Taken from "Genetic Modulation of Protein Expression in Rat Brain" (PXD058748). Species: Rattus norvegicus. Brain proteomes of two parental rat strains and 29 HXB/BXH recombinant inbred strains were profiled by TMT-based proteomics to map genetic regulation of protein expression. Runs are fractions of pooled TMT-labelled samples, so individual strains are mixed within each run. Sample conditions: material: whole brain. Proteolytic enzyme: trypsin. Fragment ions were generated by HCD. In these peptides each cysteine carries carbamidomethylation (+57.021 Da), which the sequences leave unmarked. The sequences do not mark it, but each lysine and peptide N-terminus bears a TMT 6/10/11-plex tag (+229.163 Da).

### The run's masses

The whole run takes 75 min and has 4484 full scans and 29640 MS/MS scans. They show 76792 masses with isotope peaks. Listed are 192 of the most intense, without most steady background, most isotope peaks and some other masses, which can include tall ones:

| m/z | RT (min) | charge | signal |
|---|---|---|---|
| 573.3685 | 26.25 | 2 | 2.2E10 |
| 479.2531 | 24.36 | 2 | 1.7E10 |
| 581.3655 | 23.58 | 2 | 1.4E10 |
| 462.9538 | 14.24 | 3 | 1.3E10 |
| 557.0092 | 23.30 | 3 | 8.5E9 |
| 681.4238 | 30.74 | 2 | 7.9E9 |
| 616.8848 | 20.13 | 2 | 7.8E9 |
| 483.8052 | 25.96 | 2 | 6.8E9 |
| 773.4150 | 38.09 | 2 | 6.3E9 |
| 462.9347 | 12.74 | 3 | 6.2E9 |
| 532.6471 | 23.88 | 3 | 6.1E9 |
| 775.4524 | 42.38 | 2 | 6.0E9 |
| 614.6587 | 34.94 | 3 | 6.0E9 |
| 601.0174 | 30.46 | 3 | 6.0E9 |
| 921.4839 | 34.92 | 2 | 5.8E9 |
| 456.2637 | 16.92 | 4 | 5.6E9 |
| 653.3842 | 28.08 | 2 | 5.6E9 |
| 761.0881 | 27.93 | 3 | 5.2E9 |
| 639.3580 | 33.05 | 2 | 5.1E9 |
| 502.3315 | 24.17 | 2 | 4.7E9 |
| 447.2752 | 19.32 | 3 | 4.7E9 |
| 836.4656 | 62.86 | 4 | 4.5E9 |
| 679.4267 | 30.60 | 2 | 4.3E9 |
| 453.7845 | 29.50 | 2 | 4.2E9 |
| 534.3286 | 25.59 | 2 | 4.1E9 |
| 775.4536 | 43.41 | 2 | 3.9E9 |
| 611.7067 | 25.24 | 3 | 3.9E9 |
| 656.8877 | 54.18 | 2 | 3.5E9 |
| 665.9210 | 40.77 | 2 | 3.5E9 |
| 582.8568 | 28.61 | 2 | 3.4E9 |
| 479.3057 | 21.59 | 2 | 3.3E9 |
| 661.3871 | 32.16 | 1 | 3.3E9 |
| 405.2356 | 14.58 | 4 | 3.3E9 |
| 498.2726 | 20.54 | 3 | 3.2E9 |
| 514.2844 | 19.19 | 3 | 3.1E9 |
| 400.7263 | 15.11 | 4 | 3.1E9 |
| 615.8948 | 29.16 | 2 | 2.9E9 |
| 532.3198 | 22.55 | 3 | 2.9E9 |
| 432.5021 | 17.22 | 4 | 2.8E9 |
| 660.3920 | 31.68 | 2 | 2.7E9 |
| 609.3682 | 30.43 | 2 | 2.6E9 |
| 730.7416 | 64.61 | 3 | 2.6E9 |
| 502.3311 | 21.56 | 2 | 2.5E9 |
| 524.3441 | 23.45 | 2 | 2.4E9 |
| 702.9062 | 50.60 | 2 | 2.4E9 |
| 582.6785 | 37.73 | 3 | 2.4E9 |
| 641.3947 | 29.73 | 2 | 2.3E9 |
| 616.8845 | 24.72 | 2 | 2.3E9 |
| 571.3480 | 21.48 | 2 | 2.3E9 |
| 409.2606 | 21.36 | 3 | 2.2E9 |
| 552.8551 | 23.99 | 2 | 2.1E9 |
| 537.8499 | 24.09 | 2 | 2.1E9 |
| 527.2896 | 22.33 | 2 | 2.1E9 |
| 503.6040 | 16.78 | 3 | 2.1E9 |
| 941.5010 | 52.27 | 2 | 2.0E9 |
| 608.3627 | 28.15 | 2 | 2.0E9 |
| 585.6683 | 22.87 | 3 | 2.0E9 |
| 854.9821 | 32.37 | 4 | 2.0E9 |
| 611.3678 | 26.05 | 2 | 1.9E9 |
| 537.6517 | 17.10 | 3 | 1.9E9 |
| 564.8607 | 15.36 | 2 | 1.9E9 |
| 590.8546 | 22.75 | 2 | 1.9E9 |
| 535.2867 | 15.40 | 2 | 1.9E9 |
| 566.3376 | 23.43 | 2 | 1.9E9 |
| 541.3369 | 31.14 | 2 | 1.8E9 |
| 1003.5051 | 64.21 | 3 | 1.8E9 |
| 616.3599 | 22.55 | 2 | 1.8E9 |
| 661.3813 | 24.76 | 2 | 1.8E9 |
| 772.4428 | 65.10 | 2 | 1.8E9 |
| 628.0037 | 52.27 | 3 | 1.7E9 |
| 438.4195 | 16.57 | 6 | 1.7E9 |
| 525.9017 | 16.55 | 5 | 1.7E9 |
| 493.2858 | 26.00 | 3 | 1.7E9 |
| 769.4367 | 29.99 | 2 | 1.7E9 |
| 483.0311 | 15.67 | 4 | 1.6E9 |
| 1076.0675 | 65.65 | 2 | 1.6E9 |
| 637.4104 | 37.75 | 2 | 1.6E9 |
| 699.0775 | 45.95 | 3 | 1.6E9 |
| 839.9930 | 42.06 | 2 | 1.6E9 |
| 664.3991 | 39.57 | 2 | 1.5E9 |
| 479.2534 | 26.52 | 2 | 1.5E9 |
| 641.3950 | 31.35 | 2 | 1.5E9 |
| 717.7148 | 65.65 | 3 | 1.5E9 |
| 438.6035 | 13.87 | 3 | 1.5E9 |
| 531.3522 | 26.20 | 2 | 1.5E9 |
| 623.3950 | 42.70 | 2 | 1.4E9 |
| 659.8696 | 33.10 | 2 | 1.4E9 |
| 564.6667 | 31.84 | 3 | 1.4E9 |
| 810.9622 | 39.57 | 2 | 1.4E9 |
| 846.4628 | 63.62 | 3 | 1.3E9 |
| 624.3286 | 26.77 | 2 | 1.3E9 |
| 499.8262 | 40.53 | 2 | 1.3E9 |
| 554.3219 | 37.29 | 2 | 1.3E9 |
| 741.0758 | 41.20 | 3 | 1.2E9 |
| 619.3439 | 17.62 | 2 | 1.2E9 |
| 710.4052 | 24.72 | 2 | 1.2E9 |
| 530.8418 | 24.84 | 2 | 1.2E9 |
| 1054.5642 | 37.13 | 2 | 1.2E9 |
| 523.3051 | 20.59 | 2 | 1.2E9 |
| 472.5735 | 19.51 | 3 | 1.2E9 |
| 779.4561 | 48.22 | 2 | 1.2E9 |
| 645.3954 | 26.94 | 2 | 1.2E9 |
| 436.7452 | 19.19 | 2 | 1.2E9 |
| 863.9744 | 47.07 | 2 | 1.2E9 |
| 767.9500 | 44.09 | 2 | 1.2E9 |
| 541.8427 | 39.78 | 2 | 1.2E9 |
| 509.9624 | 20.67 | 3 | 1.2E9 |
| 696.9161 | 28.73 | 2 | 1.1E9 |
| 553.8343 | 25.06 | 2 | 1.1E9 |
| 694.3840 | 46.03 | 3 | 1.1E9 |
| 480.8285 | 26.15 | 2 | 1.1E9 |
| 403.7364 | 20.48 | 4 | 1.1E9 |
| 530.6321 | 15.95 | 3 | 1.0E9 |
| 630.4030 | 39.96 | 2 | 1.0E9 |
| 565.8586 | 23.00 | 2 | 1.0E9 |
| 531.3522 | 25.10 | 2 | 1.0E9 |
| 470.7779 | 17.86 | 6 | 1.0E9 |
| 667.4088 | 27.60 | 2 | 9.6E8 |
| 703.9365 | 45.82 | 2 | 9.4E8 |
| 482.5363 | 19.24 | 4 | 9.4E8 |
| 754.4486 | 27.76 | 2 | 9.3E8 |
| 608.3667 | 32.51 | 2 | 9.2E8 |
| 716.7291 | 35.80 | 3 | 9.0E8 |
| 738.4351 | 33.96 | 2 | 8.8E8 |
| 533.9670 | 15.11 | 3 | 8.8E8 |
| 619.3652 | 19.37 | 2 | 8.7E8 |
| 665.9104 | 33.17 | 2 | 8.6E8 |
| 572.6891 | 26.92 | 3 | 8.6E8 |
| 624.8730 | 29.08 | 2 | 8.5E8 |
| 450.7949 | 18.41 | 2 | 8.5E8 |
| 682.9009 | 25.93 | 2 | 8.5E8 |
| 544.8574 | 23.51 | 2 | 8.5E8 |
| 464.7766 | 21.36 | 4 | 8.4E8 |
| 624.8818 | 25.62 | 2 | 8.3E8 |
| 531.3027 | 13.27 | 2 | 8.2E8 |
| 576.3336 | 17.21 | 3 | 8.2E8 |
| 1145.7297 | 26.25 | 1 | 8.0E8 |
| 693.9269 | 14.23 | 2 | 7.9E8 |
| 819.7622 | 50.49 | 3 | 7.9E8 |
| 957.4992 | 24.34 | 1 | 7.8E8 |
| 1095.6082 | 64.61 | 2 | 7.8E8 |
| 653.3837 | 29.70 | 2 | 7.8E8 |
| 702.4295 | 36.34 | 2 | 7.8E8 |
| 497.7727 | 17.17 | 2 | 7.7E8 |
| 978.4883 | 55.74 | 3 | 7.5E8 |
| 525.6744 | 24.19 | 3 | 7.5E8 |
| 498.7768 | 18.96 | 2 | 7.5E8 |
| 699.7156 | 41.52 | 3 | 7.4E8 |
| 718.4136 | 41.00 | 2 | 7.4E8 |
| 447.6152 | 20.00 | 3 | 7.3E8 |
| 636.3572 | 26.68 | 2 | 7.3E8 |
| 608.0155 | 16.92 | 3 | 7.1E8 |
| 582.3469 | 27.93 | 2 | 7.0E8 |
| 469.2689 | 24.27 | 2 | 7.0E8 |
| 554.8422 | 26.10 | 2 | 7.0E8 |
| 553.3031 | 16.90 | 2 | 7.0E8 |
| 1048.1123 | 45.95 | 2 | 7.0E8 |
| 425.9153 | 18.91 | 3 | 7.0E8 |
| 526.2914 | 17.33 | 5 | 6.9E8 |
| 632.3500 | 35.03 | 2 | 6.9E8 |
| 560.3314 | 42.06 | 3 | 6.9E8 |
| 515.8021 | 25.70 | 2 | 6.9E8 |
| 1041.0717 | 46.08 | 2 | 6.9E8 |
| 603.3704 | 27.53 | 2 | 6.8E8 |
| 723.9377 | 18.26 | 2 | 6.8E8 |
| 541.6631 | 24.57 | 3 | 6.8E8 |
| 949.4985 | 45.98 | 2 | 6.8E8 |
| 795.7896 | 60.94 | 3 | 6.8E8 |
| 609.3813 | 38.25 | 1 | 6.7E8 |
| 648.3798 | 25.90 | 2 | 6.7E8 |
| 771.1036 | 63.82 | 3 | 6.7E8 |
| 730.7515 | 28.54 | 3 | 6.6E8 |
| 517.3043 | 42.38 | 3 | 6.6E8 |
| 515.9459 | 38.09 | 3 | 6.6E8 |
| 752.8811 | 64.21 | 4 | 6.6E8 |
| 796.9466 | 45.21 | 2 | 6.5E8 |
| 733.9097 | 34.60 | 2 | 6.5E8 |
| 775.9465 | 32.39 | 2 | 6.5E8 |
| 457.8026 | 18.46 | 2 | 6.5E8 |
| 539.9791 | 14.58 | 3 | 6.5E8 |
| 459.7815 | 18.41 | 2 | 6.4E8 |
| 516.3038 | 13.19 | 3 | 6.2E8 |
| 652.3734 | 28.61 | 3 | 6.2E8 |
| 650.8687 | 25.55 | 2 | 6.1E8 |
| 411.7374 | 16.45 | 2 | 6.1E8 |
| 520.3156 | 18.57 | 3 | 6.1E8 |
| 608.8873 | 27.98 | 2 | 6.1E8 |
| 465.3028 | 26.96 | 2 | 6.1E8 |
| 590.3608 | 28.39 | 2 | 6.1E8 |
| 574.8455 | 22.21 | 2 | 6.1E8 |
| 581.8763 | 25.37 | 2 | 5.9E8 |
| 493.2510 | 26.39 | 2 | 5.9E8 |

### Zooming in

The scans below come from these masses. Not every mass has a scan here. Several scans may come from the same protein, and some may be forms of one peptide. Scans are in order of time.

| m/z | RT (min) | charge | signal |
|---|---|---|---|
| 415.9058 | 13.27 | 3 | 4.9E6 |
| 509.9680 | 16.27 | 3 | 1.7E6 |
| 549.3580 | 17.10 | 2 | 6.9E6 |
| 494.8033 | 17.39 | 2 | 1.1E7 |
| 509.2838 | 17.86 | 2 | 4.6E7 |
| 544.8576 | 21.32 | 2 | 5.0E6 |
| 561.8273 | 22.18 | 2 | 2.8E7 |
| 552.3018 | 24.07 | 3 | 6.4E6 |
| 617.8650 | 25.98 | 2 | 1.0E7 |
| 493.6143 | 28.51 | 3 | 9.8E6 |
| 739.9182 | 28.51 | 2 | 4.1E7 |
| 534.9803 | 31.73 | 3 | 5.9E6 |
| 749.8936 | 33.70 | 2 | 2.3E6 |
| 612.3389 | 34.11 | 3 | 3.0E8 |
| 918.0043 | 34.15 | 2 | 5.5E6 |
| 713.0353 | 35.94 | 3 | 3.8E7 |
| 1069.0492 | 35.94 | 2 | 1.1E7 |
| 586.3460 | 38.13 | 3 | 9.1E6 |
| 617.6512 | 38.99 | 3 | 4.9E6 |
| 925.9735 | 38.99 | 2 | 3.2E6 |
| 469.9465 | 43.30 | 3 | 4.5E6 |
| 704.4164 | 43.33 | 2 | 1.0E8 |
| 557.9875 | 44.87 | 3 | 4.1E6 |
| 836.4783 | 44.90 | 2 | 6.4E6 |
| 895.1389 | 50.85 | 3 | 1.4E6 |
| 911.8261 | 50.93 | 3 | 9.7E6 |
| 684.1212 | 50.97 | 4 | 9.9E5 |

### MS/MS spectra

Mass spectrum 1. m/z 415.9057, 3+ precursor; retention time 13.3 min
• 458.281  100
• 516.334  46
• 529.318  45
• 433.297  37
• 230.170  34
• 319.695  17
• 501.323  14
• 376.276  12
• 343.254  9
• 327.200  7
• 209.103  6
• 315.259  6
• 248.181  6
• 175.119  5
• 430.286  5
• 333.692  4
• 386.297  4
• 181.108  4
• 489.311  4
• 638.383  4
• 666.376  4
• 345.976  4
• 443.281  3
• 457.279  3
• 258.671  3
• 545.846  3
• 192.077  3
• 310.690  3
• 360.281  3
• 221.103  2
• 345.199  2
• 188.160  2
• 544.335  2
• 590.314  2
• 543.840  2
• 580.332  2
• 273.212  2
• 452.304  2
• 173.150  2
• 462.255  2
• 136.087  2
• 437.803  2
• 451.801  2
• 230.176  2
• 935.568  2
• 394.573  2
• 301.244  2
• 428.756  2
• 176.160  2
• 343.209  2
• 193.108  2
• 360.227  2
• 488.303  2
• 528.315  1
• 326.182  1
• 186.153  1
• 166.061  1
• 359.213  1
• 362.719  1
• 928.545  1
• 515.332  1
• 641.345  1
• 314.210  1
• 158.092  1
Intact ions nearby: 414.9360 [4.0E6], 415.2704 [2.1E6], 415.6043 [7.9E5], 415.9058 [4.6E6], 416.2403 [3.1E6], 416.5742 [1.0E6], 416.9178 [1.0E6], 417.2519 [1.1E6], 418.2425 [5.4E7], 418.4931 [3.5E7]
Candidate: LDAHM[Oxidation]GK, 0.98
Source protein: SKI3 subunit of superkiller complex (Skic3, D3ZL50)
Peak assignments: 181.108 int. AH-CO, 209.103 int. AH, 230.170 cleaved tag, 315.259 a1, 333.692 b4 2+, 343.254 b1, 376.276 y1, 394.573 parent-CH4SO 3+, 430.286 a2, 433.297 y2, 458.281 b2, 501.323 a3, 516.334 y3-CH4SO, 529.318 b3, 580.332 y3, 638.383 a4, 666.376 b4

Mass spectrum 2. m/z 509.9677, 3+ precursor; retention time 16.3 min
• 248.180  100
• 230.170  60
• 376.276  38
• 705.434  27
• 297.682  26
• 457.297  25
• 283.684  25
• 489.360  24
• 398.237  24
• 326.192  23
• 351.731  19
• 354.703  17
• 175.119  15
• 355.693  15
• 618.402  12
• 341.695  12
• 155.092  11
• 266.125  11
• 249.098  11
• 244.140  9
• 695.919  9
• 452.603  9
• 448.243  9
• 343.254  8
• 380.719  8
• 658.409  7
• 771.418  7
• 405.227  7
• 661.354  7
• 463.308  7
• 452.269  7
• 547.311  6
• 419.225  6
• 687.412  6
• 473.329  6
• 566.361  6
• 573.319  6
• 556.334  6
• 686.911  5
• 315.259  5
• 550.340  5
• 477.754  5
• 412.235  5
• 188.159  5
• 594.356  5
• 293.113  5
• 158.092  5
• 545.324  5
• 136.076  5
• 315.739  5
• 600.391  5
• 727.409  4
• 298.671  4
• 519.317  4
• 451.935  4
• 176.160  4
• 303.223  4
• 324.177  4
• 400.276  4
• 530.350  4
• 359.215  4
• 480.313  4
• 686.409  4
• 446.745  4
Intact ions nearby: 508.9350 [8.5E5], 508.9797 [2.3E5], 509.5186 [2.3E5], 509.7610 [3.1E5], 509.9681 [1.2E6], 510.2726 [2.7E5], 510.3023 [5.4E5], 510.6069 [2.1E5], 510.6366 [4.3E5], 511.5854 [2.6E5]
Candidate: HQTNISELK, 0.99
Source protein: Erythrocyte membrane protein band 4.1-like 3 (Epb41l3, A6KF70)
Peak assignments: 230.170 cleaved tag, 298.671 b3 2+, 355.693 b4 2+, 376.276 y1, 412.235 b5 2+, 446.745 b6-H2O 2+, 489.360 y2, 600.391 y3-H2O, 618.402 y3, 705.434 y4

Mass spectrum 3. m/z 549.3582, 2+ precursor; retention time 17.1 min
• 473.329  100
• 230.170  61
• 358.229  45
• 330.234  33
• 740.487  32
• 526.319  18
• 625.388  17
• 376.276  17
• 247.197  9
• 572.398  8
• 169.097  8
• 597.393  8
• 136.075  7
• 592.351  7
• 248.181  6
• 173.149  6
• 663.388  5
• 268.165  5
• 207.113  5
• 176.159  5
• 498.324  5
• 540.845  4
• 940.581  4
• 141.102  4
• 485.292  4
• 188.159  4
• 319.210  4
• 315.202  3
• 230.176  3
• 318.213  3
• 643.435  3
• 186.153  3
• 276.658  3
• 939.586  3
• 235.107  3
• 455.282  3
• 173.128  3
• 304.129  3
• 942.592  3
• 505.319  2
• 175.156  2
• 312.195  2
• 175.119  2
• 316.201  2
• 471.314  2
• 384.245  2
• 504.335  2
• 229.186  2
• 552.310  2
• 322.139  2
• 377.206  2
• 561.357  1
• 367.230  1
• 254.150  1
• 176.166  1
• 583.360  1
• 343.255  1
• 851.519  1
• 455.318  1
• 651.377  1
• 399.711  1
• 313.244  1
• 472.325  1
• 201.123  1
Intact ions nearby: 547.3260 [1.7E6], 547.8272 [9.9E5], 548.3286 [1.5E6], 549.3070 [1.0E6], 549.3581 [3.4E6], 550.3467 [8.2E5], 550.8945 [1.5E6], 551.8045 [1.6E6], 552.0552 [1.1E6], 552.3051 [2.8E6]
Candidate: AGLGPPK, 0.65 / something else, 0.35
Source protein: MAX network transcriptional repressor (Mnt, A0ABK0M8B1), if the peptide is right
Peak assignments: 230.170 cleaved tag, 268.165 int. LGP, 330.234 a2, 358.229 b2, 376.276 y1, 455.318 y2-H2O, 471.314 b3, 473.329 y2, 540.845 parent-NH3 2+, 597.393 a5, 625.388 b5, 740.487 y5

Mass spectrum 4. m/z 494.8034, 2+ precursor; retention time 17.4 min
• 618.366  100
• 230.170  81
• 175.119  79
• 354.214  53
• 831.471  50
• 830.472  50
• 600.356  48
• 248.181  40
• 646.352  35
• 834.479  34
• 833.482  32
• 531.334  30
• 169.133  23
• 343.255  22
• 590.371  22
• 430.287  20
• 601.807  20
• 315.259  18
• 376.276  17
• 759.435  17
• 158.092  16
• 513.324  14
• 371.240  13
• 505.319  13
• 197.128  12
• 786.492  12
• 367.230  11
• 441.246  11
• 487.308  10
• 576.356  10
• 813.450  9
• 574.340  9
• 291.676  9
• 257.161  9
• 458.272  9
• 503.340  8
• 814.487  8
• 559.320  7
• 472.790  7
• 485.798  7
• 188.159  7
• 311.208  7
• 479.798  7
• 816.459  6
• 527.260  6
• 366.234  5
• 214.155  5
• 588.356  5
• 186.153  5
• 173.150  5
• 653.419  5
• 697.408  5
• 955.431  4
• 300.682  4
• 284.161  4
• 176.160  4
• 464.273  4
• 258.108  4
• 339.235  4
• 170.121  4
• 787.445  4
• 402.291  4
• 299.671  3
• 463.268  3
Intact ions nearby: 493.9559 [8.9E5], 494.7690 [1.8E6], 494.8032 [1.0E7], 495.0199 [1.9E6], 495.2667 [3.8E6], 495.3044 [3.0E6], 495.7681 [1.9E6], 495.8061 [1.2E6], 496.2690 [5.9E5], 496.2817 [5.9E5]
Candidate: LSTSPVR, 0.99
Source protein: Erythrocyte membrane protein band 4.1-like 3 (Epb41l3, A6KF70)
Peak assignments: 158.092 y1-NH3, 169.133 int. PV-CO, 175.119 y1, 197.128 int. PV, 230.170 cleaved tag, 257.161 y2-NH3, 284.161 int. SPV, 315.259 a1, 343.255 b1, 354.214 y3-NH3, 371.240 y3, 402.291 a2, 430.287 b2, 441.246 y4-NH3, 458.272 y4, 485.798 parent-H2O 2+, 503.340 a3, 513.324 b3-H2O, 531.334 b3, 559.320 y5, 590.371 a4, 600.356 b4-H2O, 618.366 b4, 646.352 y6, 697.408 b5-H2O, 786.492 a6, 814.487 b6

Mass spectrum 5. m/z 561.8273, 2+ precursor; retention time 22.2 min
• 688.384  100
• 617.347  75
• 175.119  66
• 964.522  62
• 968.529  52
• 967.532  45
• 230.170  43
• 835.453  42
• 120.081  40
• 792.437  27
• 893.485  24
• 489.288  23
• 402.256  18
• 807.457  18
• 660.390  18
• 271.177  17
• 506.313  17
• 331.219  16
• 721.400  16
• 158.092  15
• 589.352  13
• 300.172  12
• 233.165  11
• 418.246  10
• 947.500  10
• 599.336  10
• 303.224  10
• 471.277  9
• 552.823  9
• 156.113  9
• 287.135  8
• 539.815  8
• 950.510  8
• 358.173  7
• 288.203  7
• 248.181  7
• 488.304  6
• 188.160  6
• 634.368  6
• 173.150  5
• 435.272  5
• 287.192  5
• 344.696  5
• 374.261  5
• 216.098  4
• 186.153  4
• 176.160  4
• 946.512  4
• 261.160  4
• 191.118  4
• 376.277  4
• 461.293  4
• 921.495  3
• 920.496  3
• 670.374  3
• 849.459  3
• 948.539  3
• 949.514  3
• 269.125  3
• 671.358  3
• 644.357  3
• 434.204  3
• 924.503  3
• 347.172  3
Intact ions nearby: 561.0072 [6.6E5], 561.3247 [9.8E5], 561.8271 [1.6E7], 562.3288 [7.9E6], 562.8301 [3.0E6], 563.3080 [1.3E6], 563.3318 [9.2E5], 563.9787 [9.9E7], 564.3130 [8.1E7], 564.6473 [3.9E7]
Candidate: IYQSNLR, 0.85 / something else, 0.15
Source protein: Ubiquitin carboxyl-terminal hydrolase (Usp26, D4A5S1)
Peak assignments: 158.092 y1-NH3, 175.119 y1, 230.170 cleaved tag, 271.177 y2-NH3, 288.203 y2, 300.172 y5-H2O 2+, 488.304 b2-H2O, 489.288 y4, 506.313 b2, 552.823 parent-H2O 2+, 599.336 y5-H2O, 617.347 y5, 634.368 b3, 721.400 b4, 807.457 a5, 835.453 b5, 948.539 b6

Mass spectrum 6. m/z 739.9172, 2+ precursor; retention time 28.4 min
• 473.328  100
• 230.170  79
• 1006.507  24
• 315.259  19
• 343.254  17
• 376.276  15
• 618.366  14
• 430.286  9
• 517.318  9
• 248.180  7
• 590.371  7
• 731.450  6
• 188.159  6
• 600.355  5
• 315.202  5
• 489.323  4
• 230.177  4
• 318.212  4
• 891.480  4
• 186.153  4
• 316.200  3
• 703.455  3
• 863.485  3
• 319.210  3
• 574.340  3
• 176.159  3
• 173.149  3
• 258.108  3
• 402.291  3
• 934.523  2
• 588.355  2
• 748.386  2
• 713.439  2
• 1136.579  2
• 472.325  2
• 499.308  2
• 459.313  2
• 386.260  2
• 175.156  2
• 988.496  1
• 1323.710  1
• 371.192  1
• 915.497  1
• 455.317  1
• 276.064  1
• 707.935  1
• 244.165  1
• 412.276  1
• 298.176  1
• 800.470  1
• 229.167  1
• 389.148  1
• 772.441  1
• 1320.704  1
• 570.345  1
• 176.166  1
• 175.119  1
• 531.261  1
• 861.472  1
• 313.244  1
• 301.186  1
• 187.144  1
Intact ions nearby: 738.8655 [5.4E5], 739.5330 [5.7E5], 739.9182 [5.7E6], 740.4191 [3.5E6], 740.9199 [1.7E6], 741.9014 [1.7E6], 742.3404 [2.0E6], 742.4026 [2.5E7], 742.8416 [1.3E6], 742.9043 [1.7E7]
Candidate: ISSTLCDPK, 0.99
Source protein: Glutamate receptor ionotropic, delta-2 (Grid2, Q63226)
Peak assignments: 230.170 cleaved tag, 276.064 int. CD, 315.259 a1, 343.254 b1, 376.276 y1, 389.148 int. LCD, 402.291 a2, 412.276 b2-H2O, 430.286 b2, 455.317 y2-H2O, 473.328 y2, 489.323 a3, 499.308 b3-H2O, 517.318 b3, 570.345 y3-H2O, 588.355 y3, 590.371 a4, 600.355 b4-H2O, 618.366 b4, 703.455 a5, 713.439 b5-H2O, 731.450 b5, 748.386 y4, 861.472 y5, 863.485 a6, 891.480 b6, 988.496 b7-H2O, 1006.507 b7, 1136.579 y8

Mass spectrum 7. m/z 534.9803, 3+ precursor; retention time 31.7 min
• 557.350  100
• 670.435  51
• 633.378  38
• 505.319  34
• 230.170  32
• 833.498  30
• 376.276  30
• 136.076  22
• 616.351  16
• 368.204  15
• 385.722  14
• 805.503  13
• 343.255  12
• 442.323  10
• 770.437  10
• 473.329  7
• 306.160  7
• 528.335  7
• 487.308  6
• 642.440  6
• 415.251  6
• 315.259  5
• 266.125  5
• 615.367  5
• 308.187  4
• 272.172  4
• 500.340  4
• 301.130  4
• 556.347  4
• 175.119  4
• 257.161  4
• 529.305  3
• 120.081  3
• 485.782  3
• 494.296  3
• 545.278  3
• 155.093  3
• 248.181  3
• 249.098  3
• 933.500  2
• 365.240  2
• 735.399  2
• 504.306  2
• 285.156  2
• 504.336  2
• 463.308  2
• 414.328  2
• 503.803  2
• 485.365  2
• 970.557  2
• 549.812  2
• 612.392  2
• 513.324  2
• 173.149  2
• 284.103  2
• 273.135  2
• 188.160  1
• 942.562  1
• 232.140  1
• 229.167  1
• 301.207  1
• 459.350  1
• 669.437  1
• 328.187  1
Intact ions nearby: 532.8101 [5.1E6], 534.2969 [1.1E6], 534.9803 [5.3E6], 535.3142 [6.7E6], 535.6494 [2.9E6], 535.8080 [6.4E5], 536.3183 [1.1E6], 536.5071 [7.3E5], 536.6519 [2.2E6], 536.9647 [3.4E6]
Candidate: LVDLYHQEK, 0.99
Source protein: SKI3 subunit of superkiller complex (Skic3, D3ZL50)
Peak assignments: 136.076 imm. Y, 230.170 cleaved tag, 266.125 int. HQ, 273.135 int. YH-CO, 301.130 int. YH, 308.187 y3-H2O 2+, 315.259 a1, 328.187 int. VDL, 343.255 b1, 376.276 y1, 385.722 y4 2+, 414.328 a2, 442.323 b2, 485.782 b6 2+, 487.308 y2-H2O, 505.319 y2, 529.305 parent-NH3 3+, 549.812 b7 2+, 557.350 b3, 615.367 y3-H2O, 616.351 y3-NH3, 633.378 y3, 642.440 a4, 670.435 b4, 770.437 y4, 805.503 a5, 833.498 b5, 933.500 y5, 942.562 a6, 970.557 b6

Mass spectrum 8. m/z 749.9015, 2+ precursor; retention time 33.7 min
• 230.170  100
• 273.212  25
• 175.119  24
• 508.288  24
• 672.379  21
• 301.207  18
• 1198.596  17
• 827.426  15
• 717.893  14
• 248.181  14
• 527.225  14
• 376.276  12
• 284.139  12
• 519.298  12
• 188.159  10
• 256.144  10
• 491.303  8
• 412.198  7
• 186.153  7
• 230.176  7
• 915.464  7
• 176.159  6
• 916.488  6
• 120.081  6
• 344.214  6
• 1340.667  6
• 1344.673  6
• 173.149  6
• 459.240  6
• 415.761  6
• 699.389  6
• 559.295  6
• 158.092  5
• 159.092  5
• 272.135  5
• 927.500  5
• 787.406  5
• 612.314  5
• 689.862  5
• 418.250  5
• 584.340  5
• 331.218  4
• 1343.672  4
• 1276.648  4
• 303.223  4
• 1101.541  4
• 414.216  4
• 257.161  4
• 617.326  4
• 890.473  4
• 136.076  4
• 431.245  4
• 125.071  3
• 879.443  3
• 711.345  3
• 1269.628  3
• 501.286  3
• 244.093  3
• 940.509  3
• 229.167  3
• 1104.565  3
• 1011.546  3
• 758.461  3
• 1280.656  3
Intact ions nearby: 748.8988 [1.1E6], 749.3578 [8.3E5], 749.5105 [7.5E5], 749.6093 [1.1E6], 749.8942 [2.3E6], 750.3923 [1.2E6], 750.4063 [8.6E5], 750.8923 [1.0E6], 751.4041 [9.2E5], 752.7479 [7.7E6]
Candidate: APWQDLAAQNR, 0.99
Source protein: Similar to ENSANGP00000021391 (Predicted) (C8h15orf61, A6J599)
Peak assignments: 158.092 y1-NH3, 159.092 imm. W, 175.119 y1, 230.170 cleaved tag, 272.135 y2-NH3, 273.212 a1, 301.207 b1, 412.198 int. PWQ, 527.225 int. PWQD, 559.295 y5, 584.340 b3, 672.379 y6, 711.345 int. PWQDLA, 787.406 y7, 827.426 b5, 915.464 y8, 940.509 b6, 1011.546 b7, 1101.541 y9, 1198.596 y10

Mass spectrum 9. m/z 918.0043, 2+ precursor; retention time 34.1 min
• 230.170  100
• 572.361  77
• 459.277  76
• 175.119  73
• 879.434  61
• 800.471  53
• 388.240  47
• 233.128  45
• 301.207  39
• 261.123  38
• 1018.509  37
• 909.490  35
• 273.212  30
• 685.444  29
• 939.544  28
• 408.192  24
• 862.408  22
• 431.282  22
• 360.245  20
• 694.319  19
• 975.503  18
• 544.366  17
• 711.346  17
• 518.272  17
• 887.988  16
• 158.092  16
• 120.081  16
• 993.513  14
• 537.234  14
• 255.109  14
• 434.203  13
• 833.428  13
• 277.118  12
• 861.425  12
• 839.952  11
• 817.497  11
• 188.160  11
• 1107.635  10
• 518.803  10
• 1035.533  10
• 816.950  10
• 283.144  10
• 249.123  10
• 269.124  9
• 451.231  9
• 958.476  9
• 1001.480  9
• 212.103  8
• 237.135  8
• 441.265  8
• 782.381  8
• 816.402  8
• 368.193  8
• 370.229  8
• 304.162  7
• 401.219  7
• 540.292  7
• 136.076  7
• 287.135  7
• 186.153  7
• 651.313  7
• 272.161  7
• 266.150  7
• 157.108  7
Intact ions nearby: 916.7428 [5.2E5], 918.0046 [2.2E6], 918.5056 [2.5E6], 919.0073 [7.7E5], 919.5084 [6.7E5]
Candidate: ASALIDRPAPYFER, 0.99
Source protein: Erythrocyte membrane protein band 4.1-like 3 (Epb41l3, A6KF70)
Peak assignments: 120.081 imm. F, 136.076 imm. Y, 157.108 y1-H2O, 158.092 y1-NH3, 175.119 y1, 230.170 cleaved tag, 233.128 int. PY-CO, 249.123 int. FE-CO, 261.123 int. PY, 266.150 int. PAP, 272.161 int. SAL, 273.212 a1, 277.118 int. FE, 287.135 y2-NH3, 301.207 b1, 304.162 y2, 360.245 a2, 370.229 b2-H2O, 388.240 b2, 408.192 int. PYF, 431.282 a3, 434.203 y3-NH3, 441.265 b3-H2O, 451.231 y3, 459.277 b3, 518.272 y8 2+, 518.803 b8-NH3 2+, 537.234 int. PYFE, 544.366 a4, 572.361 b4, 685.444 b5, 694.319 y5-NH3, 711.346 y5, 782.381 y6, 800.471 b6, 861.425 y7-H2O, 862.408 y7-NH3, 879.434 y7, 909.490 parent-NH3 2+, 939.544 b7-NH3, 1018.509 y8-NH3, 1035.533 y8, 1107.635 b9-NH3

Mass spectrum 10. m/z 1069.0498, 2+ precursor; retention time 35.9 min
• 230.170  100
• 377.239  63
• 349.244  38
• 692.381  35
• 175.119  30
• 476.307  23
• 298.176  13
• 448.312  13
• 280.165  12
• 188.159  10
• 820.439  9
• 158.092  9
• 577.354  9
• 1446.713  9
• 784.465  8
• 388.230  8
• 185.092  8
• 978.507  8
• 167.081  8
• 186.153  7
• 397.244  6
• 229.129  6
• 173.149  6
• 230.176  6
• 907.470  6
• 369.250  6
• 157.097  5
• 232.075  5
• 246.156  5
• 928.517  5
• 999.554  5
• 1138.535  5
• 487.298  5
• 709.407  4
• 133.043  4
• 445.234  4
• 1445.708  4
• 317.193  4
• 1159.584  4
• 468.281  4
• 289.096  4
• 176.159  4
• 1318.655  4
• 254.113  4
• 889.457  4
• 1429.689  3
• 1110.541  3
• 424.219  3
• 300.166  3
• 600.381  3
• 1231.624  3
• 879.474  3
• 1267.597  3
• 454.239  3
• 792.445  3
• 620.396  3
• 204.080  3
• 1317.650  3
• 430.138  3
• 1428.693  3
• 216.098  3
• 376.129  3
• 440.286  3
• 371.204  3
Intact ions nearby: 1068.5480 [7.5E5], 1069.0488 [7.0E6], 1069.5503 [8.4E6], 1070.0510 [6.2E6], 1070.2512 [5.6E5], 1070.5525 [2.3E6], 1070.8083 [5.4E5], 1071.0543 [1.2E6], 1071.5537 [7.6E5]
Candidate: FVTDQSACAGSPSLVAAAR, 0.99
Source protein: Phospholipid phosphatase-related protein type 2 (Plppr2, Q6W5G4)
Peak assignments: 133.043 imm. C(cam), 157.097 int. SP-CO, 158.092 y1-NH3, 167.081 int. SP-H2O, 175.119 y1, 185.092 int. SP, 204.080 int. AC-CO, 216.098 int. QS, 229.129 y2-NH3, 230.170 cleaved tag, 232.075 int. AC, 246.156 y2, 280.165 int. PSL-H2O, 289.096 int. CAG, 298.176 int. PSL, 300.166 y3-NH3, 317.193 y3, 349.244 a1, 371.204 y4-NH3, 376.129 int. CAGS, 377.239 b1, 388.230 y4, 397.244 int. PSLV, 448.312 a2, 468.281 int. PSLVA, 476.307 b2, 487.298 y5, 577.354 b3, 600.381 y6, 692.381 b4, 784.465 y8, 792.445 a5, 820.439 b5, 879.474 a6, 889.457 b6-H2O, 907.470 b6, 928.517 y10, 978.507 b7, 999.554 y11, 1110.541 a8, 1138.535 b8, 1159.584 y12, 1317.650 y14, 1318.655 y14 isotope, 1428.693 y15-NH3, 1429.689 y15-NH3 isotope, 1445.708 y15

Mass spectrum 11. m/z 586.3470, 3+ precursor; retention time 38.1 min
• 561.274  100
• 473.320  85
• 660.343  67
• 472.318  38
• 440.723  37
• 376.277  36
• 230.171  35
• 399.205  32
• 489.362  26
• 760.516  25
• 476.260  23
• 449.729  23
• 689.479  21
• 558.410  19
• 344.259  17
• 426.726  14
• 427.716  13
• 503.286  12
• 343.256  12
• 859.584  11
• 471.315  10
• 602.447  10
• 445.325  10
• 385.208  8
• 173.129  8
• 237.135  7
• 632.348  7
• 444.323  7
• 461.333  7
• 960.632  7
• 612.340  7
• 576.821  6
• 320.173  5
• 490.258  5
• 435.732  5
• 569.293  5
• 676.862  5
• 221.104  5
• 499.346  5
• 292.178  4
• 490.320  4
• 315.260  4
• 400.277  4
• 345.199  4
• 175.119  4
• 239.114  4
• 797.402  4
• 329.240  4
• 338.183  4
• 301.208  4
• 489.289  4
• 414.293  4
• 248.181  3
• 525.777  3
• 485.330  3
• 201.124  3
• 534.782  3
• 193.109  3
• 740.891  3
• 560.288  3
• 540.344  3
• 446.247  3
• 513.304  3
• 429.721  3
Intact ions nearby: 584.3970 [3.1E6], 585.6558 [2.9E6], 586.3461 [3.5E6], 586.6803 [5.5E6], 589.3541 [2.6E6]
Candidate: DTDVHTVASLLK, 0.99
Source protein: Rho GTPase activating protein 25 (Arhgap25, A0A8I6A5M6)
Peak assignments: 173.129 int. TV-CO, 201.124 int. TV, 221.104 int. HT-H2O, 230.171 cleaved tag, 237.135 int. VH, 239.114 int. HT, 320.173 int. VHT-H2O, 338.183 int. VHT, 345.199 b1, 376.277 y1, 399.205 b5 2+, 440.723 b6-H2O 2+, 446.247 b2, 449.729 b6 2+, 489.362 y2, 490.258 b7-H2O 2+, 525.777 b8-H2O 2+, 534.782 b8 2+, 540.344 y8-H2O 2+, 561.274 b3, 569.293 b9-H2O 2+, 602.447 y3, 632.348 a4, 660.343 b4, 689.479 y4, 760.516 y5, 797.402 b5, 859.584 y6, 960.632 y7

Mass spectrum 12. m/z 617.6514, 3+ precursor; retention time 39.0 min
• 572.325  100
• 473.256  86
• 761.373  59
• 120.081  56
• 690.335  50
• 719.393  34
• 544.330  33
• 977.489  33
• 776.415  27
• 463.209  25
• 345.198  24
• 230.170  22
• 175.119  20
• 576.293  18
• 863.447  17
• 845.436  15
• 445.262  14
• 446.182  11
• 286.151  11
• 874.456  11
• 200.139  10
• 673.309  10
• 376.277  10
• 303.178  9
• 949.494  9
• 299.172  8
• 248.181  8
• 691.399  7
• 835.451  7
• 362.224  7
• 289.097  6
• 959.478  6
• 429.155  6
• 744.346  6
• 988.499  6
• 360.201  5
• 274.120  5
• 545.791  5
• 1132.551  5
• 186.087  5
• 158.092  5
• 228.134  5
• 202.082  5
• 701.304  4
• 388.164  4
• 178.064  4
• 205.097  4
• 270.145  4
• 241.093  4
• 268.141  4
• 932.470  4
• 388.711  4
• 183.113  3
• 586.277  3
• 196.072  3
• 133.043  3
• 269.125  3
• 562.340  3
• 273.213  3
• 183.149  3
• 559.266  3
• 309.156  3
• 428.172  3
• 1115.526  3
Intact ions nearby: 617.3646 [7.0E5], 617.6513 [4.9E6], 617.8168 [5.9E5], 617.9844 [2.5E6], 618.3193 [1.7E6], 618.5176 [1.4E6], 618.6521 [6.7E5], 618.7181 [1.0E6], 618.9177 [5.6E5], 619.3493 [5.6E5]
Candidate: DQVFGSNLANLCQR, 0.99
Source protein: Rho GTPase-activating protein 12 (Arhgap12, A0A8I6AN18)
Peak assignments: 120.081 imm. F, 133.043 imm. C(cam), 158.092 y1-NH3, 175.119 y1, 186.087 int. AN, 200.139 int. QV-CO, 202.082 int. SN, 205.097 int. FG, 228.134 int. QV, 230.170 cleaved tag, 274.120 int. LC, 286.151 y2-NH3, 289.097 int. CQ, 299.172 int. NLA, 303.178 y2, 345.198 b1, 388.164 int. NLC, 445.262 a2, 446.182 y3-NH3, 463.209 y3, 473.256 b2, 544.330 a3, 559.266 y4-NH3, 572.325 b3, 576.293 y4, 673.309 y5-NH3, 690.335 y5, 691.399 a4, 719.393 b4, 744.346 y6-NH3, 761.373 y6, 776.415 b5, 835.451 a6, 845.436 b6-H2O, 863.447 b6, 874.456 y7, 949.494 a7, 959.478 b7-H2O, 977.489 b7, 988.499 y8, 1115.526 y10-NH3, 1132.551 y10

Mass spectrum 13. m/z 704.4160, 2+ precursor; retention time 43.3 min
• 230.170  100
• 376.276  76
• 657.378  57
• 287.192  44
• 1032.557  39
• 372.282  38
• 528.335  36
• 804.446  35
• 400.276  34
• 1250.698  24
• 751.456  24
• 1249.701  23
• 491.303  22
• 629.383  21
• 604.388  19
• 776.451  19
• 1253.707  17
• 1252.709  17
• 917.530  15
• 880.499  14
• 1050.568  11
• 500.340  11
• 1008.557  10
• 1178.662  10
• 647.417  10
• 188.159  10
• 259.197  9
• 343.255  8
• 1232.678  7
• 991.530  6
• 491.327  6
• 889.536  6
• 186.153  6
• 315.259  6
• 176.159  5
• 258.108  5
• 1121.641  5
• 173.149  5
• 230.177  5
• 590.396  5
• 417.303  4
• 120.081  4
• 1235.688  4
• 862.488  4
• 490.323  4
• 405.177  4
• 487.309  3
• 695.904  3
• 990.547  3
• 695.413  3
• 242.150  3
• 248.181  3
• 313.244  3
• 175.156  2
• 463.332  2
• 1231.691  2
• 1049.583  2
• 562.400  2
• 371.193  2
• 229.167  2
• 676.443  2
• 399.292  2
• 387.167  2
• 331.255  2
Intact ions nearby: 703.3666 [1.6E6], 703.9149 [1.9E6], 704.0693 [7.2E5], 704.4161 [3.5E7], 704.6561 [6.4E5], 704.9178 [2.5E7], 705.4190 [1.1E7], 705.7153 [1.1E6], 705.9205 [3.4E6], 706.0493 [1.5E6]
Candidate: GIQEFLDK, 0.99
Source protein: Glutamate receptor ionotropic, delta-2 (Grid2, Q63226)
Peak assignments: 120.081 imm. F, 230.170 cleaved tag, 242.150 int. IQ, 258.108 int. QE, 259.197 a1, 287.192 b1, 371.193 int. IQE, 372.282 a2, 376.276 y1, 387.167 int. QEF-H2O, 400.276 b2, 405.177 int. QEF, 491.303 y2, 500.340 a3, 528.335 b3, 604.388 y3, 629.383 a4, 657.378 b4, 695.413 parent-H2O 2+, 695.904 parent-NH3 2+, 751.456 y4, 776.451 a5, 804.446 b5, 862.488 y5-H2O, 880.499 y5, 889.536 a6, 917.530 b6, 990.547 y6-H2O, 991.530 y6-NH3, 1008.557 y6, 1032.557 b7, 1121.641 y7

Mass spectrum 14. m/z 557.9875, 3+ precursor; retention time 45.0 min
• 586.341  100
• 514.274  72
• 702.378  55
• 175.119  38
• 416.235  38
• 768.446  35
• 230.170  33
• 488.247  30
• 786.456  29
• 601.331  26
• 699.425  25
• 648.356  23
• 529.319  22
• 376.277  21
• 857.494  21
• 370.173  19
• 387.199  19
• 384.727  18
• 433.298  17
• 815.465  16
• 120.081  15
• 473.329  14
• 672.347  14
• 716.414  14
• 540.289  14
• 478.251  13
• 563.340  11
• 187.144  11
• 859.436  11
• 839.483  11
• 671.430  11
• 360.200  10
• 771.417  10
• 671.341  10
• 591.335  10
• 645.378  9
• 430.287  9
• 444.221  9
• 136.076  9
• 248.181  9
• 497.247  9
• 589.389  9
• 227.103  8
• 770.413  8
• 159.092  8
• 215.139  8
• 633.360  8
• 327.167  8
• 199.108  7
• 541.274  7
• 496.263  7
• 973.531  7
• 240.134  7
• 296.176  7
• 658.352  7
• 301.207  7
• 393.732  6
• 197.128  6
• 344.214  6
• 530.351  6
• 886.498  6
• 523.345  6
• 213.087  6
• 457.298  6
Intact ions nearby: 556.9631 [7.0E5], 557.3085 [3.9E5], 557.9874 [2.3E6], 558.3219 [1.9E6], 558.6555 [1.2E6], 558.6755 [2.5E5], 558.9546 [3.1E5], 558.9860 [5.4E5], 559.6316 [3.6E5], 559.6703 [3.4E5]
Candidate: ADIGISALTITPDR, 0.99
Source protein: Glutamate receptor ionotropic, delta-2 (Grid2, Q63226)
Peak assignments: 175.119 y1, 187.144 int. LT-CO, 197.128 int. LT-H2O, 199.108 int. TP, 213.087 int. PD, 215.139 int. LT, 230.170 cleaved tag, 301.207 b1, 370.173 y3-NH3, 387.199 y3, 416.235 b2, 488.247 y4, 529.319 b3, 586.341 b4, 601.331 y5, 671.430 a5, 699.425 b5, 702.378 y6, 768.446 b6-H2O, 786.456 b6, 815.465 y7, 839.483 b7-H2O, 857.494 b7, 886.498 y8, 973.531 y9

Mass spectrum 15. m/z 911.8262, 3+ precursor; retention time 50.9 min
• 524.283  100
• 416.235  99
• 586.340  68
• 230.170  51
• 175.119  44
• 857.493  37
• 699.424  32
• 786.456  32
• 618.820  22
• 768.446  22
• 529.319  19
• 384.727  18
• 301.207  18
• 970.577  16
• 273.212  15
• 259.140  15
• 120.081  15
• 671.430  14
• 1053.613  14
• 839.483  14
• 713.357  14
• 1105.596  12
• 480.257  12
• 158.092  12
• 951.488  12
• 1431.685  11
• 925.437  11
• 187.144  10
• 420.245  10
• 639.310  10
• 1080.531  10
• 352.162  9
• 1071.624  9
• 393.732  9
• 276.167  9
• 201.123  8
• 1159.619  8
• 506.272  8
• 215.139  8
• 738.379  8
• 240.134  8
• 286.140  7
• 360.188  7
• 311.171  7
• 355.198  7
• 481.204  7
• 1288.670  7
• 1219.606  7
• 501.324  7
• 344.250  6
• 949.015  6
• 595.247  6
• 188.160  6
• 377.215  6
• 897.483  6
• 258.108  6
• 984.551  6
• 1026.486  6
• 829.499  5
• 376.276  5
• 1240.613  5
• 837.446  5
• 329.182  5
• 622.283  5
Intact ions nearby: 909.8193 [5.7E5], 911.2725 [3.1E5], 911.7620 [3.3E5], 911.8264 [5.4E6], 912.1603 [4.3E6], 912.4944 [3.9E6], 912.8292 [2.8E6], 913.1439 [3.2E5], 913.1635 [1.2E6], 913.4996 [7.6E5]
Compared with scan 14, this peptide measures about 1061.52 Da heavier. Shared peaks include scan 14's b1, b2, b3, b4, b5, b6, b7 and y1.
Candidate: ADIGISALTITPDRENVVDFTTR, 0.99
Source protein: Glutamate receptor ionotropic, delta-2 (Grid2, Q63226)
Peak assignments: 120.081 imm. F, 158.092 y1-NH3, 175.119 y1, 187.144 int. LT-CO, 201.123 int. IS, 215.139 int. LT, 230.170 cleaved tag, 259.140 y2-NH3, 273.212 a1, 276.167 y2, 286.140 int. DIG, 301.207 b1, 329.182 int. GISA, 360.188 y3-NH3, 377.215 y3, 416.235 b2, 501.324 a3, 506.272 y4-H2O, 524.283 y4, 529.319 b3, 586.340 b4, 618.820 y10 2+, 622.283 y5-NH3, 639.310 y5, 671.430 a5, 699.424 b5, 738.379 y6, 768.446 b6-H2O, 786.456 b6, 829.499 a7, 837.446 y7, 839.483 b7-H2O, 857.493 b7, 949.015 b16 2+, 951.488 y8, 970.577 b8, 1053.613 b9-H2O, 1071.624 b9, 1080.531 y9, 1105.596 b19 2+, 1159.619 y21 2+, 1219.606 y10-NH3, 1431.685 y12-NH3

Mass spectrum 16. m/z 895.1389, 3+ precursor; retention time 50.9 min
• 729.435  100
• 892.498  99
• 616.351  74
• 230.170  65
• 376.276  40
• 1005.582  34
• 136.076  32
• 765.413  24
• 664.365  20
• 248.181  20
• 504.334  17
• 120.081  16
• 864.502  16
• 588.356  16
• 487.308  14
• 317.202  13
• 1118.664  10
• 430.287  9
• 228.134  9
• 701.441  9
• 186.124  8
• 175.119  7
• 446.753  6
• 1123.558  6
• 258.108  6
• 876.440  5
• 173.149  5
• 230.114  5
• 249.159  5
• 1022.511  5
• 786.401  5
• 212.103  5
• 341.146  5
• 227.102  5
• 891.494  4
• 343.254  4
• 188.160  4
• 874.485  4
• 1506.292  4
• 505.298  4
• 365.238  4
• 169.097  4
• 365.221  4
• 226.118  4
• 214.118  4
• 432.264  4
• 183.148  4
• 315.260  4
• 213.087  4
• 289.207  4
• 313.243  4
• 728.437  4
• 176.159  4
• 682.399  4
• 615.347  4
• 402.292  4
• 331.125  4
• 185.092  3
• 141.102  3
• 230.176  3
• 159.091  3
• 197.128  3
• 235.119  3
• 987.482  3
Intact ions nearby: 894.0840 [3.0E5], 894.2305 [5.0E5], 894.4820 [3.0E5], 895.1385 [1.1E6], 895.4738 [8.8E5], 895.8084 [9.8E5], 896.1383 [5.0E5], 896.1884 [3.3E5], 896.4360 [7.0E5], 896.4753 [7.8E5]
Candidate: SLGELYILNVNDTQETCQK, 0.99
Source protein: WD repeat domain 59 (Wdr59, A0A8I6G9F8)
Peak assignments: 136.076 imm. Y, 186.124 int. NV-CO, 212.103 int. TQ-H2O, 214.118 int. NV, 228.134 int. LN, 230.114 int. TQ, 230.170 cleaved tag, 258.108 int. QE, 289.207 a1, 317.202 b1, 331.125 int. NDT, 376.276 y1, 402.292 a2, 430.287 b2, 487.308 b3, 504.334 y2, 588.356 a4, 616.351 b4, 664.365 y3, 701.441 a5, 729.435 b5, 765.413 y4, 864.502 a6, 874.485 b6-H2O, 876.440 y5-H2O, 892.498 b6, 1005.582 b7, 1022.511 y6, 1118.664 b8, 1123.558 y7

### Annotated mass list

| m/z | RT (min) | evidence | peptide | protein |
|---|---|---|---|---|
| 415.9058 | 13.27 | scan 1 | LDAHM[Oxidation]GK | Skic3 |
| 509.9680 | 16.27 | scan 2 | HQTNISELK | Epb41l3 |
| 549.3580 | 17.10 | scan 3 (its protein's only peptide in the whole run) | AGLGPPK (uncertain) | Mnt, if the peptide is right (rests on one peptide) |
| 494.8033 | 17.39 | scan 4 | LSTSPVR | Epb41l3 |
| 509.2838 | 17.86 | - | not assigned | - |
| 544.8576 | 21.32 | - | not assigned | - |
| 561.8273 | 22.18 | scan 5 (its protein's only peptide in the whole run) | IYQSNLR | Usp26 (rests on one peptide) |
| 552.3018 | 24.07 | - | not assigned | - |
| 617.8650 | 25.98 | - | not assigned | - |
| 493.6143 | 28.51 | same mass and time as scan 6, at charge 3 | ISSTLCDPK | Grid2 |
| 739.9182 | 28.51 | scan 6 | ISSTLCDPK | Grid2 |
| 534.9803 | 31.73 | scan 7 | LVDLYHQEK | Skic3 |
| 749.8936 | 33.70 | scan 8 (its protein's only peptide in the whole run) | APWQDLAAQNR | C8h15orf61 (rests on one peptide) |
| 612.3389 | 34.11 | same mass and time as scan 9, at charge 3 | ASALIDRPAPYFER | Epb41l3 |
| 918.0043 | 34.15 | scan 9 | ASALIDRPAPYFER | Epb41l3 |
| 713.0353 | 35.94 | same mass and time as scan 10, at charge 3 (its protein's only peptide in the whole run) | FVTDQSACAGSPSLVAAAR | Plppr2 (rests on one peptide) |
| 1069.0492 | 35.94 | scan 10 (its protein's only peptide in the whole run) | FVTDQSACAGSPSLVAAAR | Plppr2 (rests on one peptide) |
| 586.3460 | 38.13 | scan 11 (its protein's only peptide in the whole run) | DTDVHTVASLLK | Arhgap25 (rests on one peptide) |
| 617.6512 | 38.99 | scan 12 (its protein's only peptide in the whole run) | DQVFGSNLANLCQR | Arhgap12 (rests on one peptide) |
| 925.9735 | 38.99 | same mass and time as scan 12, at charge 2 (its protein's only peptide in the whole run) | DQVFGSNLANLCQR | Arhgap12 (rests on one peptide) |
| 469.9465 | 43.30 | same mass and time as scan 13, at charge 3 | GIQEFLDK | Grid2 |
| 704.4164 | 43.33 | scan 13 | GIQEFLDK | Grid2 |
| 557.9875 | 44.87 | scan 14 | ADIGISALTITPDR | Grid2 |
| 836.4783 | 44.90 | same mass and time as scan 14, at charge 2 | ADIGISALTITPDR | Grid2 |
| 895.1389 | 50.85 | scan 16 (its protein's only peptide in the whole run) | SLGELYILNVNDTQETCQK | Wdr59 (rests on one peptide) |
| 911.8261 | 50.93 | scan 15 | ADIGISALTITPDRENVVDFTTR | Grid2 |
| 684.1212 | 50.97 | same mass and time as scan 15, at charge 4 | ADIGISALTITPDRENVVDFTTR | Grid2 |

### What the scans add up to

- Scans 1 and 7: 2 peptides of SKI3 subunit of superkiller complex (Skic3, D3ZL50). These scans cover residues 122-130 and 488-494 of its 1563 residues.
- Scans 2, 4 and 9: 3 peptides of Erythrocyte membrane protein band 4.1-like 3 (Epb41l3, A6KF70). These scans cover residues 422-435, 747-755 and 775-781 of its 1105 residues.
- Scans 6, 13, 14 and 15: 4 peptides of Glutamate receptor ionotropic, delta-2 (Grid2, Q63226). These scans cover residues 180-187, 305-313 and 517-539 of its 1007 residues.